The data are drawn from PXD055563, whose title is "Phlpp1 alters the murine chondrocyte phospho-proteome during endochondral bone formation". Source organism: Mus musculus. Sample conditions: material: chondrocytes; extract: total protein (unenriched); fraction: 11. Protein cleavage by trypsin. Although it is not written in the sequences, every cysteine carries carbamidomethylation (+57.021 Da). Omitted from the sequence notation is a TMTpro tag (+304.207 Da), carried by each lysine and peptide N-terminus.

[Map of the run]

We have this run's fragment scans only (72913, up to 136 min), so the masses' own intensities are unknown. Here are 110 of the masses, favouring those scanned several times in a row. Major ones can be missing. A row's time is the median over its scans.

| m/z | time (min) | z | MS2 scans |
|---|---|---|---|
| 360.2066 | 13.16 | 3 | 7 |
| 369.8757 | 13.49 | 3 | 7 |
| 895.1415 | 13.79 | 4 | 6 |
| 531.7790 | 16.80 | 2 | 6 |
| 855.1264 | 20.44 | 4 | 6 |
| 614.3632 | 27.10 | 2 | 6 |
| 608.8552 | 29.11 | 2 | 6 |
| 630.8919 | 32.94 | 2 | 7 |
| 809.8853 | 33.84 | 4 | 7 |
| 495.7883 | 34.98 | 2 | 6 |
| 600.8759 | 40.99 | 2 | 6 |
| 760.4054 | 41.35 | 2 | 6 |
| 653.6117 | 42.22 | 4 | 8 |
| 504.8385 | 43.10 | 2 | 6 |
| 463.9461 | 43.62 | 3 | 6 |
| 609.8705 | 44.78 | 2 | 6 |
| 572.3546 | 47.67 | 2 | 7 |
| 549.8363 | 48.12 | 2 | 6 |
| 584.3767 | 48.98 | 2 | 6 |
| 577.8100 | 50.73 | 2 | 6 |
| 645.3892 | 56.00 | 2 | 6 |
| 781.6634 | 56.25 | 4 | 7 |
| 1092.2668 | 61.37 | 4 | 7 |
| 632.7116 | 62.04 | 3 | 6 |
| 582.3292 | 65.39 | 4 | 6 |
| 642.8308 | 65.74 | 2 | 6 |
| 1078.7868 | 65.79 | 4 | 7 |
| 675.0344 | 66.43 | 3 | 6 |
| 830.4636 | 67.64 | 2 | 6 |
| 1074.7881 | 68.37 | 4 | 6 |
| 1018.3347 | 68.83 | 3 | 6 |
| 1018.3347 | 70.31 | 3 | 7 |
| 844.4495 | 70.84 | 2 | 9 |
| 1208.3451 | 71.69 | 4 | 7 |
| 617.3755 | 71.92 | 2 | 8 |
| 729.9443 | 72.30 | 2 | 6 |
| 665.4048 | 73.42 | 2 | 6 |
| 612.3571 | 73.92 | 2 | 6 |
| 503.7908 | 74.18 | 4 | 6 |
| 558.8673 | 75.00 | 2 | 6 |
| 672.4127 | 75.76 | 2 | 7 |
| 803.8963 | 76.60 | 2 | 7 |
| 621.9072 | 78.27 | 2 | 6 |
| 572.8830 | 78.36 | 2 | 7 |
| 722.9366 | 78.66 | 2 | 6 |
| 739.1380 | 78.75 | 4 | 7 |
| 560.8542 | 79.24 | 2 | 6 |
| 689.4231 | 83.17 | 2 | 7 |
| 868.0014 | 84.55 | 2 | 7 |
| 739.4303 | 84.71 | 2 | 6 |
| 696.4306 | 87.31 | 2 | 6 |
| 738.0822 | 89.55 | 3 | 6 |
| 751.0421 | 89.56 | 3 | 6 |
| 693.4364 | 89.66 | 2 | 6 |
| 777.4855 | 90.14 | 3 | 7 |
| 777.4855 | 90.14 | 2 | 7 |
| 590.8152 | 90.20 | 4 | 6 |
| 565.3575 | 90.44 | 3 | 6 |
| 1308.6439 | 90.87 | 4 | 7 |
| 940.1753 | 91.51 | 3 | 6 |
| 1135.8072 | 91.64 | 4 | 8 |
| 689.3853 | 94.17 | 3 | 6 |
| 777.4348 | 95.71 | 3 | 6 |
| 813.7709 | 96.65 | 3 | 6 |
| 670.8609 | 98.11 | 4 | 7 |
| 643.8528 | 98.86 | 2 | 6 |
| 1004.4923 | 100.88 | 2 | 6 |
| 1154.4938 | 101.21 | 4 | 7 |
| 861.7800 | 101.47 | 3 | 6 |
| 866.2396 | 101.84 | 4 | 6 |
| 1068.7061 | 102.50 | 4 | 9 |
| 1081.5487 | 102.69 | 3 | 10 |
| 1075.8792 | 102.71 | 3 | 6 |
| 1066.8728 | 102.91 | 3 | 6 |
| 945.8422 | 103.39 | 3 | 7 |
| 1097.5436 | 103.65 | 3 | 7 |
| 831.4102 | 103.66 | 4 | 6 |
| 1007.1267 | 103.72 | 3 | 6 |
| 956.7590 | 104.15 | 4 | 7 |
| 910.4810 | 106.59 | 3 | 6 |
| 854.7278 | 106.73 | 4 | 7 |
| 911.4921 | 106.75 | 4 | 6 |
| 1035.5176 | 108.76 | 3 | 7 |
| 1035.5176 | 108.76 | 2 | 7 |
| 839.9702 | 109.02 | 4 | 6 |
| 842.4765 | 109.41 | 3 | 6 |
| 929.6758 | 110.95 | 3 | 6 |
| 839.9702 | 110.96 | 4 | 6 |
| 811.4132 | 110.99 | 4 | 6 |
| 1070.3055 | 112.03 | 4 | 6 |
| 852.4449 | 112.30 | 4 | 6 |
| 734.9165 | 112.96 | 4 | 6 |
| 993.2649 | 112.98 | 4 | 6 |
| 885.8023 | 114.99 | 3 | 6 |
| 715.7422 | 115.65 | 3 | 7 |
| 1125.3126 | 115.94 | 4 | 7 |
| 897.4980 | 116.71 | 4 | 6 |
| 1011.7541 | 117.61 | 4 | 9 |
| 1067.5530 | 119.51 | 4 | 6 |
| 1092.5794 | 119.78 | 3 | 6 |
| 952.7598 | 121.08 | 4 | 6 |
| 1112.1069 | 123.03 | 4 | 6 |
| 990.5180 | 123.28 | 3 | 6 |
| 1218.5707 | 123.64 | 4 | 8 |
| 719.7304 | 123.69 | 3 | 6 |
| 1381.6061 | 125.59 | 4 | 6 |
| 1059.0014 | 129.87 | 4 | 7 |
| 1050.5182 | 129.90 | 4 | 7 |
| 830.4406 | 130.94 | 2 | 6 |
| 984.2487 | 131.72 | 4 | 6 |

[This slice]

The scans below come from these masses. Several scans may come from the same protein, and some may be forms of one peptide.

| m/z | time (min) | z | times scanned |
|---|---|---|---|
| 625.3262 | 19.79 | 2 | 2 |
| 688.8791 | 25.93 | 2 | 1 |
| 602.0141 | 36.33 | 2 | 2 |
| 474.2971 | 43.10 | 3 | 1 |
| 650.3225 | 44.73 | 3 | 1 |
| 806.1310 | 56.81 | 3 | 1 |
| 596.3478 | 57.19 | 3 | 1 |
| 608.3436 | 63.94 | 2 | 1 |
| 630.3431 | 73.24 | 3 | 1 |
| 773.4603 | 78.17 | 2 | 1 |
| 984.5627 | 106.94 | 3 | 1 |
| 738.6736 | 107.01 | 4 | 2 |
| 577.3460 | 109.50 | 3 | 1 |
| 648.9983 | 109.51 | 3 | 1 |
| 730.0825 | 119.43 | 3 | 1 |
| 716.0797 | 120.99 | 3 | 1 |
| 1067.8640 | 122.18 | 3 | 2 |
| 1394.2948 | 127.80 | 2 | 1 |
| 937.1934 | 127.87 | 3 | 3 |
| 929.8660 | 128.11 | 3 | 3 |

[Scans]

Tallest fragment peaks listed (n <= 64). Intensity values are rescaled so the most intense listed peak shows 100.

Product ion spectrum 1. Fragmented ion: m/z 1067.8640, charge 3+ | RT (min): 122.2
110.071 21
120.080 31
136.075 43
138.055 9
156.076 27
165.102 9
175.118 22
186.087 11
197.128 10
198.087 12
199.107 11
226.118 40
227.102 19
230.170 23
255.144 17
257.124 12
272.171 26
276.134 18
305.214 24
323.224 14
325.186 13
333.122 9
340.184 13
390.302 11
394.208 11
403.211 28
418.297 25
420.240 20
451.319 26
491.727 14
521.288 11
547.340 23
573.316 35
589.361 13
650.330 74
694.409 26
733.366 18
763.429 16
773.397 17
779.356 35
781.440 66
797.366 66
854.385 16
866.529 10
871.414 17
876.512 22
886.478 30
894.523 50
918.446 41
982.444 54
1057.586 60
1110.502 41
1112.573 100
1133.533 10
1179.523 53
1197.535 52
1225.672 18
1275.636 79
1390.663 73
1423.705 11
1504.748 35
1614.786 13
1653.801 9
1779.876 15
Candidates:
1. DTEM[Oxidation]GQQSLLFQIDYPEIAEGIMPR (confidence 0.99)
From: Splicing factor 3A subunit 2 (Sf3a2, Q62203)
Annotated peaks:
mz,ion
1112.57,y10
1275.64,y11
650.33,b3
1390.66,y12
797.37,b4
982.44,b6
1179.52,b8-H2O
1197.54,b8
136.08,imm Y
1110.50,b7
918.45,b6-CH4SO
573.32,y5
779.36,b4-H2O
120.08,imm F
886.48,y8
403.21,y3
272.17,y2
305.21,whole tag
175.12,y1
420.24,b1
227.10,internal PE
276.13,internal FQ
733.37,b4-CH4SO
773.40,y7
255.14,y2-NH3
854.39,b5
340.18,internal PEI
1614.79,y14-NH3
257.12,internal QQ
1423.71,b10
186.09,internal GQ
199.11,internal PE-CO
521.29,b2
1133.53,b8-CH4SO
333.12,internal M[Oxidation]GQ

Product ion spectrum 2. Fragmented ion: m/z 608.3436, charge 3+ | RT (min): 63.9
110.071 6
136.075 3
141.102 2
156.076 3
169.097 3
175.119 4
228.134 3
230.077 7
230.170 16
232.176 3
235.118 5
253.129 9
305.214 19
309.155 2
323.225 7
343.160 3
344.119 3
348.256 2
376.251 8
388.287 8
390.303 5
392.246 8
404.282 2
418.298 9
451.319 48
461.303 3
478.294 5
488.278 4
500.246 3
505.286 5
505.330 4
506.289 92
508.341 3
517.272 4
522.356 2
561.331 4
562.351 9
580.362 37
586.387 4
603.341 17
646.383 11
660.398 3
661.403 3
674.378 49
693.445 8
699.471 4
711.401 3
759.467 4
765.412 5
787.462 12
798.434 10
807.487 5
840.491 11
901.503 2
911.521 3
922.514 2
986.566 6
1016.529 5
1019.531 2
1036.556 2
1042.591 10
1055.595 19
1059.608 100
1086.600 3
Candidates:
1. SNPALNDNLEK (confidence 0.99)
From: Chloride intracellular channel protein 1 (Clic1, Q9Z1Q5)
Annotated peaks:
mz,ion
506.29,b2
674.38,b4
451.32,y1
580.36,y2
305.21,whole tag
603.34,b3
787.46,b5
646.38,a4
562.35,y2-H2O
693.45,y3
392.25,b1
230.08,internal ND
807.49,y4
1016.53,b7
478.29,a2
488.28,b2-H2O
759.47,a5
169.10,internal PA
228.13,internal LN
344.12,internal NDN
343.16,internal LND
901.50,b6
1036.56,y6
922.51,y5
1019.53,y6-NH3
141.10,internal PA-CO

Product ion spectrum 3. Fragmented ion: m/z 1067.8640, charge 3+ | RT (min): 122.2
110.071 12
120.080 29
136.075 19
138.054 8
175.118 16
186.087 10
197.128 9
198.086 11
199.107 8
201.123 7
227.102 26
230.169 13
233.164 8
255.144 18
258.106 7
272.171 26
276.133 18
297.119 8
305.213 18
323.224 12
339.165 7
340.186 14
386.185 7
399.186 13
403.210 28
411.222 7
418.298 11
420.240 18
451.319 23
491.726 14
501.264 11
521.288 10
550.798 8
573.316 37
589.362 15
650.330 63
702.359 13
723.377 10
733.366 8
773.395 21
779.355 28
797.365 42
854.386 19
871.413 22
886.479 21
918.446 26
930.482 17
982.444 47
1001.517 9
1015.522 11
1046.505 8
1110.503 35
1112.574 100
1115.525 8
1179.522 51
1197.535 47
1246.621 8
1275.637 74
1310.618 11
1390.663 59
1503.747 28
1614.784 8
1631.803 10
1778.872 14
The same precursor as scan 1 and at about the same time. Shared peaks include that scan's y2, y3, y5, y7, y8, y10, y11 and y12.
Candidates:
1. DTEM[Oxidation]GQQSLLFQIDYPEIAEGIMPR (confidence 0.99)
From: Splicing factor 3A subunit 2 (Sf3a2, Q62203)
Annotated peaks:
mz,ion
1112.57,y10
1275.64,y11
650.33,b3
1390.66,y12
1179.52,b8-H2O
1197.54,b8
982.44,b6
797.37,b4
573.32,y5
1110.50,b7
120.08,imm F
1503.75,y13
403.21,y3
779.36,b4-H2O
272.17,y2
918.45,b6-CH4SO
227.10,internal PE
886.48,y8
773.40,y7
854.39,b5
136.08,imm Y
255.14,y2-NH3
420.24,b1
276.13,internal FQ
305.21,whole tag
175.12,y1
340.19,internal PEI
1778.87,y15
702.36,y6
1310.62,b9
1015.52,y9
1631.80,y14
186.09,internal GQ
521.29,b2
733.37,b4-CH4SO
199.11,internal PE-CO
1614.78,y14-NH3
1046.51,b7-CH4SO
1246.62,b9-CH4SO
258.11,internal AEG
201.12,internal SL
411.22,internal PEIA
386.19,y3-NH3

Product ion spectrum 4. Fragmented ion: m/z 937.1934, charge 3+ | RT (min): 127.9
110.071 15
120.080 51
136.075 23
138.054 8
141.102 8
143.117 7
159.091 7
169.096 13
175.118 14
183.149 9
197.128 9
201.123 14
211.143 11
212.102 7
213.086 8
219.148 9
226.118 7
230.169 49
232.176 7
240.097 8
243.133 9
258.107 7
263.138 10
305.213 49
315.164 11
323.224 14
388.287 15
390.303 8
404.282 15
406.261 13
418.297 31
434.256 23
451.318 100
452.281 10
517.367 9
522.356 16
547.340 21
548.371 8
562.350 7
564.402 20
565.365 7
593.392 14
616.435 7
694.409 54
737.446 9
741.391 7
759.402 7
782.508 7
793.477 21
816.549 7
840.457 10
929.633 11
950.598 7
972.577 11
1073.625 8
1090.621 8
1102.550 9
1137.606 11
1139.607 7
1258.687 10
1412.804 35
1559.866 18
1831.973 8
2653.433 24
Candidates:
1. ELFVQSEIFPLETPAFAIK, carrying a sodium ion in place of a proton (+21.982 Da) at an undetermined site (confidence 0.90)
From: GMP synthase [glutamine-hydrolyzing] (Gmps, Q3THK7)
Annotated peaks:
mz,ion
451.32,y1
694.41,b3
120.08,imm F
305.21,whole tag
1412.80,y10
434.26,b1
793.48,b4
547.34,b2
564.40,y2
1559.87,y11
406.26,a1
315.16,internal VQS
1137.61,b7
782.51,y4
950.60,y6

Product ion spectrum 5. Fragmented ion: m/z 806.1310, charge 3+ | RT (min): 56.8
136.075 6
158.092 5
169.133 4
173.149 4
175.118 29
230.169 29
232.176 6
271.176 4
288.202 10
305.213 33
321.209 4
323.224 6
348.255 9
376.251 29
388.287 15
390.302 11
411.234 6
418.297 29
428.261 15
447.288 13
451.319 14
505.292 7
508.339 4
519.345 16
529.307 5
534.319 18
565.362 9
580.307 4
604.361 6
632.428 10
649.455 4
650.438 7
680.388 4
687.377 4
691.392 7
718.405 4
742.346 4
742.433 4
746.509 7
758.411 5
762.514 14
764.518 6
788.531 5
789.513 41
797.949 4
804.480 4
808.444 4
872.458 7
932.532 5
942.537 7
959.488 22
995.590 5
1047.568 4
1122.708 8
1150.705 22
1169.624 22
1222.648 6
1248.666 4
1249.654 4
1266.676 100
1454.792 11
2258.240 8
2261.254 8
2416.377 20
Candidates:
1. AASPSKPPISNASATPVGR (confidence 0.99)
From: Anillin (Anln, Q8K298)
Annotated peaks:
mz,ion
1266.68,y13
305.21,whole tag
175.12,y1
376.25,b1
1169.62,y12
959.49,y10
1150.71,b6
2416.38,p
534.32,b3
428.26,y4
447.29,b2
348.26,a1
1122.71,a6
872.46,y9
411.23,y4-NH3
758.41,y8
158.09,y1-NH3
529.31,y5
1249.65,y13-NH3
687.38,y7
718.41,b5
580.31,internal PPISNA
1248.67,y13-H2O

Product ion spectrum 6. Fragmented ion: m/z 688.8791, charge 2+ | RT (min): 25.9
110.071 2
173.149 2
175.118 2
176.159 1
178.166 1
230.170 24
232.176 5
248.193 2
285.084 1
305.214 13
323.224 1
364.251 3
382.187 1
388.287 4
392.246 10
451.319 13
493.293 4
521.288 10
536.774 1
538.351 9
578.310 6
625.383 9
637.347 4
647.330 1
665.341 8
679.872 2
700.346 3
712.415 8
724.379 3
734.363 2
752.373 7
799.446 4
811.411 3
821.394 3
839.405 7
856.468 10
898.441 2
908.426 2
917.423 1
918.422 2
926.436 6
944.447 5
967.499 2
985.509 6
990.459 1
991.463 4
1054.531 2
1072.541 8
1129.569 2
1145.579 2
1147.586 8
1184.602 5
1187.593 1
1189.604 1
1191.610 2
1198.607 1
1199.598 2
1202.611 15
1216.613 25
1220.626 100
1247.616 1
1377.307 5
Candidates:
1. SEGSSSSK (confidence 0.99)
From: Mediator of RNA polymerase II transcription subunit 1 (Med1, Q925J9)
Annotated peaks:
mz,ion
451.32,y1
305.21,whole tag
856.47,y6
392.25,b1
521.29,b2
625.38,y3
538.35,y2
665.34,b4
712.42,y4
752.37,b5
839.41,b6
926.44,b7
985.51,y7
578.31,b3
493.29,a2
637.35,a4
799.45,y5
364.25,a1
811.41,a6
724.38,a5
821.39,b6-H2O
898.44,a7
734.36,b5-H2O
908.43,b7-H2O
679.87,p-H2O 2+
967.50,y7-H2O
647.33,b4-H2O

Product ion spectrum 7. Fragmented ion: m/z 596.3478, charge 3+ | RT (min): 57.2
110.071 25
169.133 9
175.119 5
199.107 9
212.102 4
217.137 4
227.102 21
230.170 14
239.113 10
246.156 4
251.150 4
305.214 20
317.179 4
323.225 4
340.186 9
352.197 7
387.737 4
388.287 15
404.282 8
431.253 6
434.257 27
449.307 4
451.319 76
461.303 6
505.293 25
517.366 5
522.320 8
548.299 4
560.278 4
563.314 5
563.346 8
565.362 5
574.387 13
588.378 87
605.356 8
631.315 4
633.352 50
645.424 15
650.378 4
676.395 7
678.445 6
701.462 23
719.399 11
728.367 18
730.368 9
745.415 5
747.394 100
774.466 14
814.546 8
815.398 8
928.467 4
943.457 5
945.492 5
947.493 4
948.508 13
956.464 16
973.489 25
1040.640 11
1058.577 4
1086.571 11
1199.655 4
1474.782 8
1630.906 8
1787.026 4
Candidates:
1. EAQNPELLHK (confidence 0.99)
From: Anillin (Anln, Q8K298)
Annotated peaks:
mz,ion
747.39,b4
588.38,y2
451.32,y1
633.35,b3
434.26,b1
110.07,imm H
505.29,b2
973.49,b6
701.46,y3
227.10,internal PE
305.21,whole tag
956.46,b6-NH3
1040.64,y6
719.40,a4
1086.57,b7
730.37,b4-NH3
340.19,internal PEL
199.11,internal PE-CO
814.55,y4
605.36,a3
945.49,a6
251.15,internal LH
1199.66,b8
1058.58,a7
212.10,internal NP
1787.03,p
Likely co-fragmented peptide: VLGAEAGASPAQGEAR, charge 3, m/z 596.66; its peaks: y1 175.12, y2 246.16, b2 517.37, y5 560.28, b3 574.39, y6 631.32, b4 645.42, y7 728.37, b5 774.47, y8 815.40, y10 943.46

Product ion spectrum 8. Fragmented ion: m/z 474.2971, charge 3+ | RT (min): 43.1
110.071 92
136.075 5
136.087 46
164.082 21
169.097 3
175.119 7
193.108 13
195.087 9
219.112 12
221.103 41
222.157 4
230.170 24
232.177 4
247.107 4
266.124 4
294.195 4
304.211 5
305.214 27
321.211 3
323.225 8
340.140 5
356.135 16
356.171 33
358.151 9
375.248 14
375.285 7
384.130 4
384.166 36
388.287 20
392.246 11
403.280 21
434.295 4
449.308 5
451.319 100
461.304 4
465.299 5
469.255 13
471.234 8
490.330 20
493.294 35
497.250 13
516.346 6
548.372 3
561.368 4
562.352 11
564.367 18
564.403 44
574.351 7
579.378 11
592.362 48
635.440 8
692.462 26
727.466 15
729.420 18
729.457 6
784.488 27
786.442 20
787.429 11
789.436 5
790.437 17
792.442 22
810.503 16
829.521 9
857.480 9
Candidates:
1. STVHGALK (confidence 0.99)
From: Wolframin (Wfs1, P56695)
Annotated peaks:
mz,ion
451.32,y1
110.07,imm H
592.36,b3
564.40,y2
493.29,b2
305.21,whole tag
692.46,y4
786.44,b5
564.37,a3
729.42,b4
392.25,b1
195.09,internal HG
857.48,b6
829.52,y5
635.44,y3
574.35,b3-H2O
465.30,a2
434.30,y1-NH3
266.12,internal HGA

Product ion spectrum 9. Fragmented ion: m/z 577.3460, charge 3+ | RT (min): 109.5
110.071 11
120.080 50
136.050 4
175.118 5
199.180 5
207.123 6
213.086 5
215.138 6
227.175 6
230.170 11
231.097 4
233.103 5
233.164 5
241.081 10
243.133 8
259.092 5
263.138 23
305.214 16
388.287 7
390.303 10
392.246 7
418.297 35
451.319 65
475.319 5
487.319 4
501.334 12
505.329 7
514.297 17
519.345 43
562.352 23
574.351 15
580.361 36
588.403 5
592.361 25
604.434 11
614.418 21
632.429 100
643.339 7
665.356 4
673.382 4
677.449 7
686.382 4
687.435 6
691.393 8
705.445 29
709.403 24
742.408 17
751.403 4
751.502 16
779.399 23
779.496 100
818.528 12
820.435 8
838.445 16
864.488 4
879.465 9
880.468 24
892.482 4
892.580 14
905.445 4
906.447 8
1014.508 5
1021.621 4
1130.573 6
Candidates:
1. ITLFLEEEK (confidence 0.99)
From: Anillin (Anln, Q8K298)
Annotated peaks:
mz,ion
779.50,b4
632.43,b3
451.32,y1
120.08,imm F
519.35,b2
580.36,y2
418.30,b1
709.40,y3
562.35,y2-H2O
614.42,b3-H2O
751.50,a4
838.45,y4
305.21,whole tag
892.58,b5
501.33,b2-H2O
604.43,a3
241.08,internal EE-H2O
390.30,a1
820.44,y4-H2O
243.13,internal LE
691.39,y3-H2O
215.14,internal TL
259.09,internal EE
231.10,internal EE-CO
1021.62,b6
Likely co-fragmented peptide: LSSLIILM[Oxidation]PHHVEPLER, charge 4, m/z 576.83; its peaks: y1 175.12, b2 505.33, y4 514.30, b3 592.36, y5 643.34, b4 705.45, y6 742.41, b5 818.53, y7 879.47

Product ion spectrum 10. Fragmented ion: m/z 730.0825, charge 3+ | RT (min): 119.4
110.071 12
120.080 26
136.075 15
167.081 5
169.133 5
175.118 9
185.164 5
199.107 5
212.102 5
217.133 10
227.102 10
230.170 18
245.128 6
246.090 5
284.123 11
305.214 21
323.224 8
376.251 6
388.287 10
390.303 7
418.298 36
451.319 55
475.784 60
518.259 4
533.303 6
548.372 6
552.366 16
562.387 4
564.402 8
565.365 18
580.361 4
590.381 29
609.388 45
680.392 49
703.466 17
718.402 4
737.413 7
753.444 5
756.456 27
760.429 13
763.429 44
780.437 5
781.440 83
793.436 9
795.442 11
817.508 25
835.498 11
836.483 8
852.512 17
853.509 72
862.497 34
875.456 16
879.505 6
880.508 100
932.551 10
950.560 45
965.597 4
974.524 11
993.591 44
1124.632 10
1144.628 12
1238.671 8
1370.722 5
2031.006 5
Candidates:
1. LFDTVIMNPPFGTK (confidence 0.99)
From: rRNA N(6)-adenosine-methyltransferase METTL5 (Mettl5, Q8K1A0)
Annotated peaks:
mz,ion
880.51,b5
781.44,b4
853.51,y5
475.78,y6 2+
451.32,y1
680.39,b3
609.39,y3
950.56,y6
763.43,b4-H2O
993.59,b6
418.30,b1
862.50,b5-H2O
756.46,y4
120.08,imm F
305.21,whole tag
565.37,b2
852.51,a5
552.37,y2
835.50,y5-H2O
217.13,internal PF-CO
932.55,y6-H2O
1124.63,b7
1238.67,b8
836.48,y5-NH3
390.30,a1
245.13,internal PF
753.44,a4
212.10,internal NP
246.09,internal MN
965.60,a6

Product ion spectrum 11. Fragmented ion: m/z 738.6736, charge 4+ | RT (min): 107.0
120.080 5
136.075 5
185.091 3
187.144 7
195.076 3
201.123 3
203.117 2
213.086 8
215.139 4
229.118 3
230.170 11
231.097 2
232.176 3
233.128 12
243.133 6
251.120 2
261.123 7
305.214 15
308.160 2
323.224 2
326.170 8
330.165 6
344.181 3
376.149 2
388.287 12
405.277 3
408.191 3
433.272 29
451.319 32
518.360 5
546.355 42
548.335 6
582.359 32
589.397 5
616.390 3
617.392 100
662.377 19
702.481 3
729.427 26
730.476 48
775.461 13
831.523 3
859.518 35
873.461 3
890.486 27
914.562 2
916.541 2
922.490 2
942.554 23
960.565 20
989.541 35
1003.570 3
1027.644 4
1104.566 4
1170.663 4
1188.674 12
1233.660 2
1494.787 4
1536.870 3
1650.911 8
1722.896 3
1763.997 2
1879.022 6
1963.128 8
Candidates:
1. QLALETIDINKDPYFMK (confidence 0.99)
From: Splicing factor 3A subunit 2 (Sf3a2, Q62203)
Annotated peaks:
mz,ion
617.39,b3
730.48,b4
546.36,b2
859.52,b5
989.54,y5
451.32,y1
582.36,y2
433.27,b1
729.43,y3
942.55,b6-H2O
960.57,b6
662.38,internal NKD
305.21,whole tag
775.46,internal DINK
1188.67,b8
233.13,internal PY-CO
1650.91,y8
1963.13,b12
326.17,internal LET-H2O
213.09,internal DP
261.12,internal PY
187.14,internal TI-CO
1879.02,y10
548.34,internal KD
330.17,internal TID
243.13,internal LE
136.08,imm Y
589.40,a3
518.36,a2
120.08,imm F
215.14,internal TI
1104.57,y6
1170.66,b8-H2O
408.19,internal PYF
1536.87,y7
702.48,a4
201.12,internal ID-CO
831.52,a5
229.12,internal ID
405.28,a1
185.09,internal DP-CO
344.18,internal LET
1764.00,y9
376.15,internal DPY
231.10,internal ET

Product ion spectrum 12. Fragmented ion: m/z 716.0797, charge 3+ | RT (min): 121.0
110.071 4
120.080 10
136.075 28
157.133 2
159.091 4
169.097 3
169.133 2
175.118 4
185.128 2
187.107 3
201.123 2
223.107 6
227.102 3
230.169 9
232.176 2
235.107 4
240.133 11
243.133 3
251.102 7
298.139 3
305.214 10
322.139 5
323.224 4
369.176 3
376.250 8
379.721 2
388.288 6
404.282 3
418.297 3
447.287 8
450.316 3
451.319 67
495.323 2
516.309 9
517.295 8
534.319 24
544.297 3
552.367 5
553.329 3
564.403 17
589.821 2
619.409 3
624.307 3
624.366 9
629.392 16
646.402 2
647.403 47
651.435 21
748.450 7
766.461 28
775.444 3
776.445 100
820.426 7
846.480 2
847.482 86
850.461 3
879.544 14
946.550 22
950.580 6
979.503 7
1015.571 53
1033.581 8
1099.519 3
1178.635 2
Candidates:
1. AASLEAVSYAIDSLK (confidence 0.99)
From: Molybdopterin synthase catalytic subunit (Mocs2, Q9Z223)
Annotated peaks:
mz,ion
776.45,b5
847.48,b6
451.32,y1
1015.57,b8-H2O
647.40,b4
136.08,imm Y
766.46,y4
534.32,b3
946.55,b7
651.44,y3
564.40,y2
629.39,b4-H2O
879.54,y5
305.21,whole tag
516.31,b3-H2O
1033.58,b8
447.29,b2
376.25,b1
748.45,y4-H2O
251.10,internal SY
223.11,internal SY-CO
950.58,y6
322.14,internal SYA
235.11,internal YA
169.10,internal VS-H2O
243.13,internal LE
619.41,a4
187.11,internal VS
157.13,internal AI-CO
185.13,internal AI
1178.64,b9-H2O
201.12,internal SL

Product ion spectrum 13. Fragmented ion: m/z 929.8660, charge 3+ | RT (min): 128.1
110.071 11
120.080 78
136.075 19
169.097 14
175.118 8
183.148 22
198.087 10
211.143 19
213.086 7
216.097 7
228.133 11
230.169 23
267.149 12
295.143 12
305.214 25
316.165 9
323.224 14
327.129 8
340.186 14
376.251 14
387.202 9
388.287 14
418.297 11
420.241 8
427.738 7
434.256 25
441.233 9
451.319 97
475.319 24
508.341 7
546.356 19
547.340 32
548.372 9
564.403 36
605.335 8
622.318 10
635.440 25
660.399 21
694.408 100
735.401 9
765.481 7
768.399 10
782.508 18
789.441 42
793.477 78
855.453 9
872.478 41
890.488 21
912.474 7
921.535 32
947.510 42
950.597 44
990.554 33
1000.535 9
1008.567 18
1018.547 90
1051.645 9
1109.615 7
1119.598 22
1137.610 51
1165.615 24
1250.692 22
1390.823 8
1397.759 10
Compared with scan 4, the neutral mass is about 21.98 Da lighter. The peaks in common include scan 4's b2, b3, b4, b7, y1, y2, y4 and y6. Shifted by that mass: that scan's y10 to 1390.82.
Candidates:
1. ELFVQSEIFPLETPAFAIK (confidence 0.99)
From: GMP synthase [glutamine-hydrolyzing] (Gmps, Q3THK7)
Annotated peaks:
mz,ion
694.41,b3
451.32,y1
120.08,imm F
793.48,b4
1137.61,b7
950.60,y6
564.40,y2
990.55,b6-H2O
921.54,b5
547.34,b2
434.26,b1
305.21,whole tag
635.44,y3
183.15,internal PL-CO
1250.69,b8
1119.60,b7-H2O
211.14,internal PL
1008.57,b6
782.51,y4
340.19,internal PLE
169.10,internal PA
228.13,internal VQ
198.09,internal QS-H2O
1397.76,b9
387.20,internal PAFA
1051.65,y7
441.23,internal PLET
316.17,internal PAF
1390.82,y10
765.48,y4-NH3
1109.62,a7
216.10,internal QS

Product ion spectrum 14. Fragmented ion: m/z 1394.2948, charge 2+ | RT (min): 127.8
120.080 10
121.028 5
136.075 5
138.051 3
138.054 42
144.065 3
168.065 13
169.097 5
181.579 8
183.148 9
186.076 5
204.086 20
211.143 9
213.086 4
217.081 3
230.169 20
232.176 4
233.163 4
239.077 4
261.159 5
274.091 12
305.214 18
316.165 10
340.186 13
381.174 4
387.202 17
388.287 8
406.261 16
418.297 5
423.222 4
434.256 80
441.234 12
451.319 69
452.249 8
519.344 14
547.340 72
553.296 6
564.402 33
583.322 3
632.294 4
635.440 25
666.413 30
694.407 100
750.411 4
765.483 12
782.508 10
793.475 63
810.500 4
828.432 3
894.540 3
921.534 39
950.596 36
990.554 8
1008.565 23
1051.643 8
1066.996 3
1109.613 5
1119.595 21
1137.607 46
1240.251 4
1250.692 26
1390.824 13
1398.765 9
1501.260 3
The same neutral mass as scan 13, in a different charge state and at about the same time. The peaks in common include scan 13's b8, y1, y2, y3, y4, y6, y7 and y10.
Candidates:
1. ELFVQSEIFPLETPAFAIK (confidence 0.99)
From: GMP synthase [glutamine-hydrolyzing] (Gmps, Q3THK7)
Annotated peaks:
mz,ion
694.41,b3
434.26,b1
547.34,b2
451.32,y1
793.48,b4
1137.61,b7
921.53,b5
950.60,y6
564.40,y2
666.41,a3
1250.69,b8
635.44,y3
1008.57,b6
1119.60,b7-H2O
305.21,whole tag
387.20,internal PAFA
406.26,a1
519.34,a2
1390.82,y10
340.19,internal PLE
441.23,internal PLET
765.48,y4-NH3
316.17,internal PAF
782.51,y4
120.08,imm F
183.15,internal PL-CO
211.14,internal PL
1051.64,y7
990.55,b6-H2O
261.16,internal LF
169.10,internal PA
1109.61,a7
233.16,internal LF-CO
217.08,internal SE

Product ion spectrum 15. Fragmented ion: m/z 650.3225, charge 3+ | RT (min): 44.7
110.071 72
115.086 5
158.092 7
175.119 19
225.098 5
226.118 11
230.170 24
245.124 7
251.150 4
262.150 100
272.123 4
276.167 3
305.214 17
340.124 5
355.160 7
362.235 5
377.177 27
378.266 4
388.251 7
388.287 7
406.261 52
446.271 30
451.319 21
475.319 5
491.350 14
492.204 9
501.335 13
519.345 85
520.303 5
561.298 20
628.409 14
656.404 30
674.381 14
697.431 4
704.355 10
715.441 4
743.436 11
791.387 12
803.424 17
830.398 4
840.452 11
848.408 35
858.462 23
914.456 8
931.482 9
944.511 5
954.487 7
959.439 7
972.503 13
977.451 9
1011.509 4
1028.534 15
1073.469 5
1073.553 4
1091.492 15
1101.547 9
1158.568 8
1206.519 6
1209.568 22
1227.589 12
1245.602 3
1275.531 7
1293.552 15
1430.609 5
Candidates:
1. TLHSDNEGSVIDDSR (confidence 0.99)
From: AH receptor-interacting protein (Aip, O08915)
Annotated peaks:
mz,ion
262.15,y2
519.35,b2
110.07,imm H
406.26,b1
848.41,y8
656.40,b3
377.18,y3
858.46,b5
175.12,y1
305.21,whole tag
1293.55,y12
1091.49,y10
491.35,a2
628.41,a3
972.50,b6
501.34,b2-H2O
1227.59,b9-H2O
791.39,y7
743.44,b4
840.45,b5-H2O
704.36,y6
492.20,y4
977.45,y9
1101.55,b7
1158.57,b8
158.09,y1-NH3
245.12,y2-NH3
954.49,b6-H2O
959.44,y9-H2O
1275.53,y12-H2O
1206.52,y11
944.51,a6
225.10,internal HS
340.12,internal HSD
1430.61,y13
251.15,internal LH
830.40,y8-H2O
378.27,a1
715.44,a4
1073.55,a7
1245.60,b9

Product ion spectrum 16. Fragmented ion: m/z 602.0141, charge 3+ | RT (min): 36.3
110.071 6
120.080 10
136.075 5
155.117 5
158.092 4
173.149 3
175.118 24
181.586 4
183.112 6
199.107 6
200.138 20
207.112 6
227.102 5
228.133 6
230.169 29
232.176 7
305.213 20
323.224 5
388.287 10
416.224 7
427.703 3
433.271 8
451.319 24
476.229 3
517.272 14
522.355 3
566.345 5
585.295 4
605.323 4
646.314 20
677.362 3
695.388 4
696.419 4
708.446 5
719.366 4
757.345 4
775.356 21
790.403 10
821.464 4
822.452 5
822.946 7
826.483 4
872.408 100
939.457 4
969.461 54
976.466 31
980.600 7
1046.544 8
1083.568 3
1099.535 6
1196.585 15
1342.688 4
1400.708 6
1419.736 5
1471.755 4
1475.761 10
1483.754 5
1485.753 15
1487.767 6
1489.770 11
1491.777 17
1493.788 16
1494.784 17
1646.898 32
Candidates:
1. QKDEEDK (confidence 0.90)
From: AH receptor-interacting protein (Aip, O08915)
Annotated peaks:
mz,ion
451.32,y1
305.21,whole tag
433.27,b1
980.60,b3
566.35,y2
939.46,y5
695.39,y3
677.36,b6 2+

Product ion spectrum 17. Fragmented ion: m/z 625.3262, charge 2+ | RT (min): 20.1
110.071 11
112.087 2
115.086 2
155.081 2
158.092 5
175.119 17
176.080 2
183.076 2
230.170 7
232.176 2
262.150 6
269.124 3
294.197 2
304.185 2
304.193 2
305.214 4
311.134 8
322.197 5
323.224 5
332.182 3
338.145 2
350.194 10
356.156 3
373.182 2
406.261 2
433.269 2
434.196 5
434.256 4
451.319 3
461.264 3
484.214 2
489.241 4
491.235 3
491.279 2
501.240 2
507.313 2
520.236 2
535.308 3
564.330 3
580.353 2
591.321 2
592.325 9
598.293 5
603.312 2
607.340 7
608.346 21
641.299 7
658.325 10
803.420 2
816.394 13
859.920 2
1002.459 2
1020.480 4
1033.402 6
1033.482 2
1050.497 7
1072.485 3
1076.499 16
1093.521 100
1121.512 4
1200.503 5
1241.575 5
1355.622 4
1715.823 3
Candidates:
1. EGTPGGGSQR (confidence 0.99)
From: Box C/D snoRNA protein 1 (Znhit6, Q3UFB2)
Annotated peaks:
mz,ion
175.12,y1
816.39,y9
658.33,y7
592.33,b3
641.30,y7-NH3
158.09,y1-NH3
434.26,b1
305.21,whole tag
564.33,a3
112.09,imm R-NH3
373.18,y3-NH3
491.28,b2
406.26,a1
803.42,b6

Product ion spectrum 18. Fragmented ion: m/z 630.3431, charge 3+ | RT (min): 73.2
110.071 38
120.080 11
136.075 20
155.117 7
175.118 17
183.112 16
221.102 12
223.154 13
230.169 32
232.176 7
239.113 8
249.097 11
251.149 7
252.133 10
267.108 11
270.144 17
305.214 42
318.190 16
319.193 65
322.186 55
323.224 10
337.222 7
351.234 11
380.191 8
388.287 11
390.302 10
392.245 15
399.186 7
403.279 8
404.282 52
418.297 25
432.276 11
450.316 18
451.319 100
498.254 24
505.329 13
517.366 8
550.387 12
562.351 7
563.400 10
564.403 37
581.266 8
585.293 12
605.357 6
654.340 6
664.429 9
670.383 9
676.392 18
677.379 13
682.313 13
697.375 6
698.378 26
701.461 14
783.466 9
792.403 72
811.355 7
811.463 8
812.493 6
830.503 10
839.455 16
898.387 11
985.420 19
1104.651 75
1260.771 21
Candidates: no reliable match

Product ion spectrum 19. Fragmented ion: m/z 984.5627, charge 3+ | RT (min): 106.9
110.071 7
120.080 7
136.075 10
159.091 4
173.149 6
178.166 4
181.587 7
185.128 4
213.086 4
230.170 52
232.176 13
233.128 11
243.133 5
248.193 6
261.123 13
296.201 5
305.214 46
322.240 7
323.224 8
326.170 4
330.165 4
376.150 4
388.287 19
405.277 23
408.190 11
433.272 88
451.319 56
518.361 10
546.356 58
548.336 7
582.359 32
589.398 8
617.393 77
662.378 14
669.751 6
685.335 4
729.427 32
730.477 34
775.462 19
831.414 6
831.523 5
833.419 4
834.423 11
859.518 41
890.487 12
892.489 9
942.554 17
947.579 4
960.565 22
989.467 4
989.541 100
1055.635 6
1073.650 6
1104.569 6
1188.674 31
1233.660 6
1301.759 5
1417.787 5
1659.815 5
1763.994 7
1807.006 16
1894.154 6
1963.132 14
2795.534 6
The same neutral mass as scan 11, in a different charge state and at about the same time. Recurring here: scan 11's b8, b12, y1, y2, y3, y5, y6 and y9.
Candidates:
1. QLALETIDINKDPYFMK (confidence 0.99)
From: Splicing factor 3A subunit 2 (Sf3a2, Q62203)
Annotated peaks:
mz,ion
989.54,y5
433.27,b1
617.39,b3
546.36,b2
451.32,y1
305.21,whole tag
859.52,b5
730.48,b4
582.36,y2
729.43,y3
1188.67,b8
405.28,a1
960.57,b6
775.46,internal DINK
942.55,b6-H2O
662.38,internal NKD
1963.13,b12
261.12,internal PY
233.13,internal PY-CO
408.19,internal PYF
136.08,imm Y
518.36,a2
892.49,y4
589.40,a3
120.08,imm F
548.34,internal KD
1763.99,y9
1055.64,b7-H2O
1104.57,y6
1073.65,b7
831.52,a5
1301.76,b9
243.13,internal LE
330.17,internal TID
376.15,internal DPY
185.13,internal LA
213.09,internal DP

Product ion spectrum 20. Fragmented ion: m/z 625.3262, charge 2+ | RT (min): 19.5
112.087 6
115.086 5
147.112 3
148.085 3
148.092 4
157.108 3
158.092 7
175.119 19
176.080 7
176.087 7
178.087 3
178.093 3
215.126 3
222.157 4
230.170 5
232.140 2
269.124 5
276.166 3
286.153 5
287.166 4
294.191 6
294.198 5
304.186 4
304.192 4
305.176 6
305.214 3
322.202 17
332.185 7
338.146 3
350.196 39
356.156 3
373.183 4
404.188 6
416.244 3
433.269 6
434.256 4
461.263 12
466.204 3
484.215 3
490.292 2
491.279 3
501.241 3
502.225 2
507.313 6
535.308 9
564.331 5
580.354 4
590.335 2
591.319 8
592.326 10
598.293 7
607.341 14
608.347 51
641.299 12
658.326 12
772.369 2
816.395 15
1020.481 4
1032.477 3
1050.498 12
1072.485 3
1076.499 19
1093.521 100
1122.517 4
Same precursor as scan 17. The peaks in common include that scan's b1, b2, b3, y1, y7 and y9.
Candidates:
1. EGTPGGGSQR (confidence 0.90)
From: Box C/D snoRNA protein 1 (Znhit6, Q3UFB2)
Annotated peaks:
mz,ion
175.12,y1
816.40,y9
658.33,y7
641.30,y7-NH3
592.33,b3
158.09,y1-NH3
112.09,imm R-NH3
286.15,y2-NH3
564.33,a3
434.26,b1
373.18,y3-NH3
305.21,whole tag
491.28,b2
157.11,y1-H2O

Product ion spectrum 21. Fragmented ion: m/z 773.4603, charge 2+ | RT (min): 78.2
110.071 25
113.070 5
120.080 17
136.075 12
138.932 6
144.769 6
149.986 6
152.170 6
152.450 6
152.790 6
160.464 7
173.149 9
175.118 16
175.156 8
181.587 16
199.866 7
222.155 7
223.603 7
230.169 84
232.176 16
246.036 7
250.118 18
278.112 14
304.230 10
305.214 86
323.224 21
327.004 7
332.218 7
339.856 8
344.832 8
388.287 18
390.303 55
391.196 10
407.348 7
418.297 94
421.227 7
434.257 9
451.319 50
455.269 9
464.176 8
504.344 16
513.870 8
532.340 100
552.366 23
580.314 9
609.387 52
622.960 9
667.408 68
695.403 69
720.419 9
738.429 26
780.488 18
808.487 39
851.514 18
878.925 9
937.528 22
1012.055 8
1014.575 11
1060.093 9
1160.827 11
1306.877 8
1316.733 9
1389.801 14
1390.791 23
Candidates:
1. LNYIEGTK (confidence 0.99)
From: Cytosolic non-specific dipeptidase (Cndp2, Q9D1A2)
Annotated peaks:
mz,ion
532.34,b2
418.30,b1
305.21,whole tag
695.40,b3
667.41,a3
390.30,a1
609.39,y3
451.32,y1
808.49,b4
738.43,y4
552.37,y2
937.53,b5
851.51,y5
780.49,a4
250.12,internal NY-CO
504.34,a2
278.11,internal NY
136.08,imm Y
1014.58,y6
391.20,internal NYI
720.42,y4-H2O

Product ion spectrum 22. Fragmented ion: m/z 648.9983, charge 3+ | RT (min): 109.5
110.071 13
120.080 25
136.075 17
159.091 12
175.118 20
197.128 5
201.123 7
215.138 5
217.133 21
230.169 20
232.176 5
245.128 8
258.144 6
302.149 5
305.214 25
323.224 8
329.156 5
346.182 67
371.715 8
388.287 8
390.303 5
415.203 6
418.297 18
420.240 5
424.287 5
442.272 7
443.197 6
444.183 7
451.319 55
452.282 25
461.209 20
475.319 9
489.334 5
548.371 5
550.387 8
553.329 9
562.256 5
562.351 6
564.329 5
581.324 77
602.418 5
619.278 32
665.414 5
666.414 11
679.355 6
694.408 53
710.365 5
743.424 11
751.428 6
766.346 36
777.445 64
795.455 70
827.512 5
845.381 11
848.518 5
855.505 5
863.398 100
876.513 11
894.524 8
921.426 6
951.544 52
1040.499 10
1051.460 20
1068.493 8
Candidates:
1. FEITVGMPFGTN[Deamidated]GNR (confidence 0.99)
From: Wolframin (Wfs1, P56695)
Annotated peaks:
mz,ion
863.40,y8
581.32,b2
795.46,b4
346.18,y3
777.45,b4-H2O
694.41,b3
951.54,b6
766.35,y7
619.28,y6
120.08,imm F
452.28,b1
305.21,whole tag
217.13,internal PF-CO
175.12,y1
1051.46,y10
461.21,y4
876.51,b5-H2O
845.38,y8-H2O
666.41,a3
553.33,a2
894.52,b5
245.13,internal PF
444.18,y4-NH3
201.12,internal TV
443.20,y4-H2O
258.14,internal TVG
562.26,y5
197.13,internal IT-H2O
329.16,y3-NH3
215.14,internal IT
424.29,a1
302.15,internal PFG

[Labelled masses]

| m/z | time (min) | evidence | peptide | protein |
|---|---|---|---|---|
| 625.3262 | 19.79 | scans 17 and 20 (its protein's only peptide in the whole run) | EGTPGGGSQR | Znhit6 (rests on one peptide) |
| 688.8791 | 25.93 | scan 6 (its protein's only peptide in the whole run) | SEGSSSSK | Med1 (rests on one peptide) |
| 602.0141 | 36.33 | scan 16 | QKDEEDK | Aip |
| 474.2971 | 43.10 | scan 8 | STVHGALK | Wfs1 |
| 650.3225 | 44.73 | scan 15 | TLHSDNEGSVIDDSR | Aip |
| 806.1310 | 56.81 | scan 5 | AASPSKPPISNASATPVGR | Anln |
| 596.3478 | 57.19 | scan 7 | EAQNPELLHK | Anln |
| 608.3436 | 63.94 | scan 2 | SNPALNDNLEK | Clic1 |
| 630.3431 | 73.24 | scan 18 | unlabelled | - |
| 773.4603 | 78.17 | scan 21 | LNYIEGTK | Cndp2 |
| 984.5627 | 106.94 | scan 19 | QLALETIDINKDPYFMK | Sf3a2 |
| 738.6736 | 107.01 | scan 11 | QLALETIDINKDPYFMK | Sf3a2 |
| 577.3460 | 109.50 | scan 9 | ITLFLEEEK | Anln |
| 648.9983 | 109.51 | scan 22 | FEITVGMPFGTN[Deamidated]GNR | Wfs1 |
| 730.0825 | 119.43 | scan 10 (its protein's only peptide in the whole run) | LFDTVIMNPPFGTK | Mettl5 (rests on one peptide) |
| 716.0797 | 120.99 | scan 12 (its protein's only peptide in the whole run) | AASLEAVSYAIDSLK | Mocs2 (rests on one peptide) |
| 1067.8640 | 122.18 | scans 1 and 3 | DTEM[Oxidation]GQQSLLFQIDYPEIAEGIMPR | Sf3a2 |
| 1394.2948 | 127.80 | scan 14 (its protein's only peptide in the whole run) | ELFVQSEIFPLETPAFAIK | Gmps (rests on one peptide) |
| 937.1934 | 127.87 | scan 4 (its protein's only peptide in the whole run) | ELFVQSEIFPLETPAFAIK with a sodium ion in place of a proton (+21.982 Da); the site is not settled | Gmps (rests on one peptide) |
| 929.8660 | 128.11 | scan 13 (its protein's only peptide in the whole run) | ELFVQSEIFPLETPAFAIK | Gmps (rests on one peptide) |

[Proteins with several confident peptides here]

- Scans 1, 3, 11 and 19: 2 peptides of Splicing factor 3A subunit 2 (Sf3a2, Q62203). These scans cover residues 32-48 and 124-148 of its 475 residues.
- Scans 5, 7 and 9: 3 peptides of Anillin (Anln, Q8K298). These scans cover residues 178-196, 306-315 and 517-525 of its 1121 residues.
- Scans 8 and 22: 2 peptides of Wolframin (Wfs1, P56695). These scans cover residues 777-791 and 869-876 of its 890 residues.
- Scans 15 and 16: 2 peptides of AH receptor-interacting protein (Aip, O08915). These scans cover residues 40-54 and 315-321 of its 330 residues.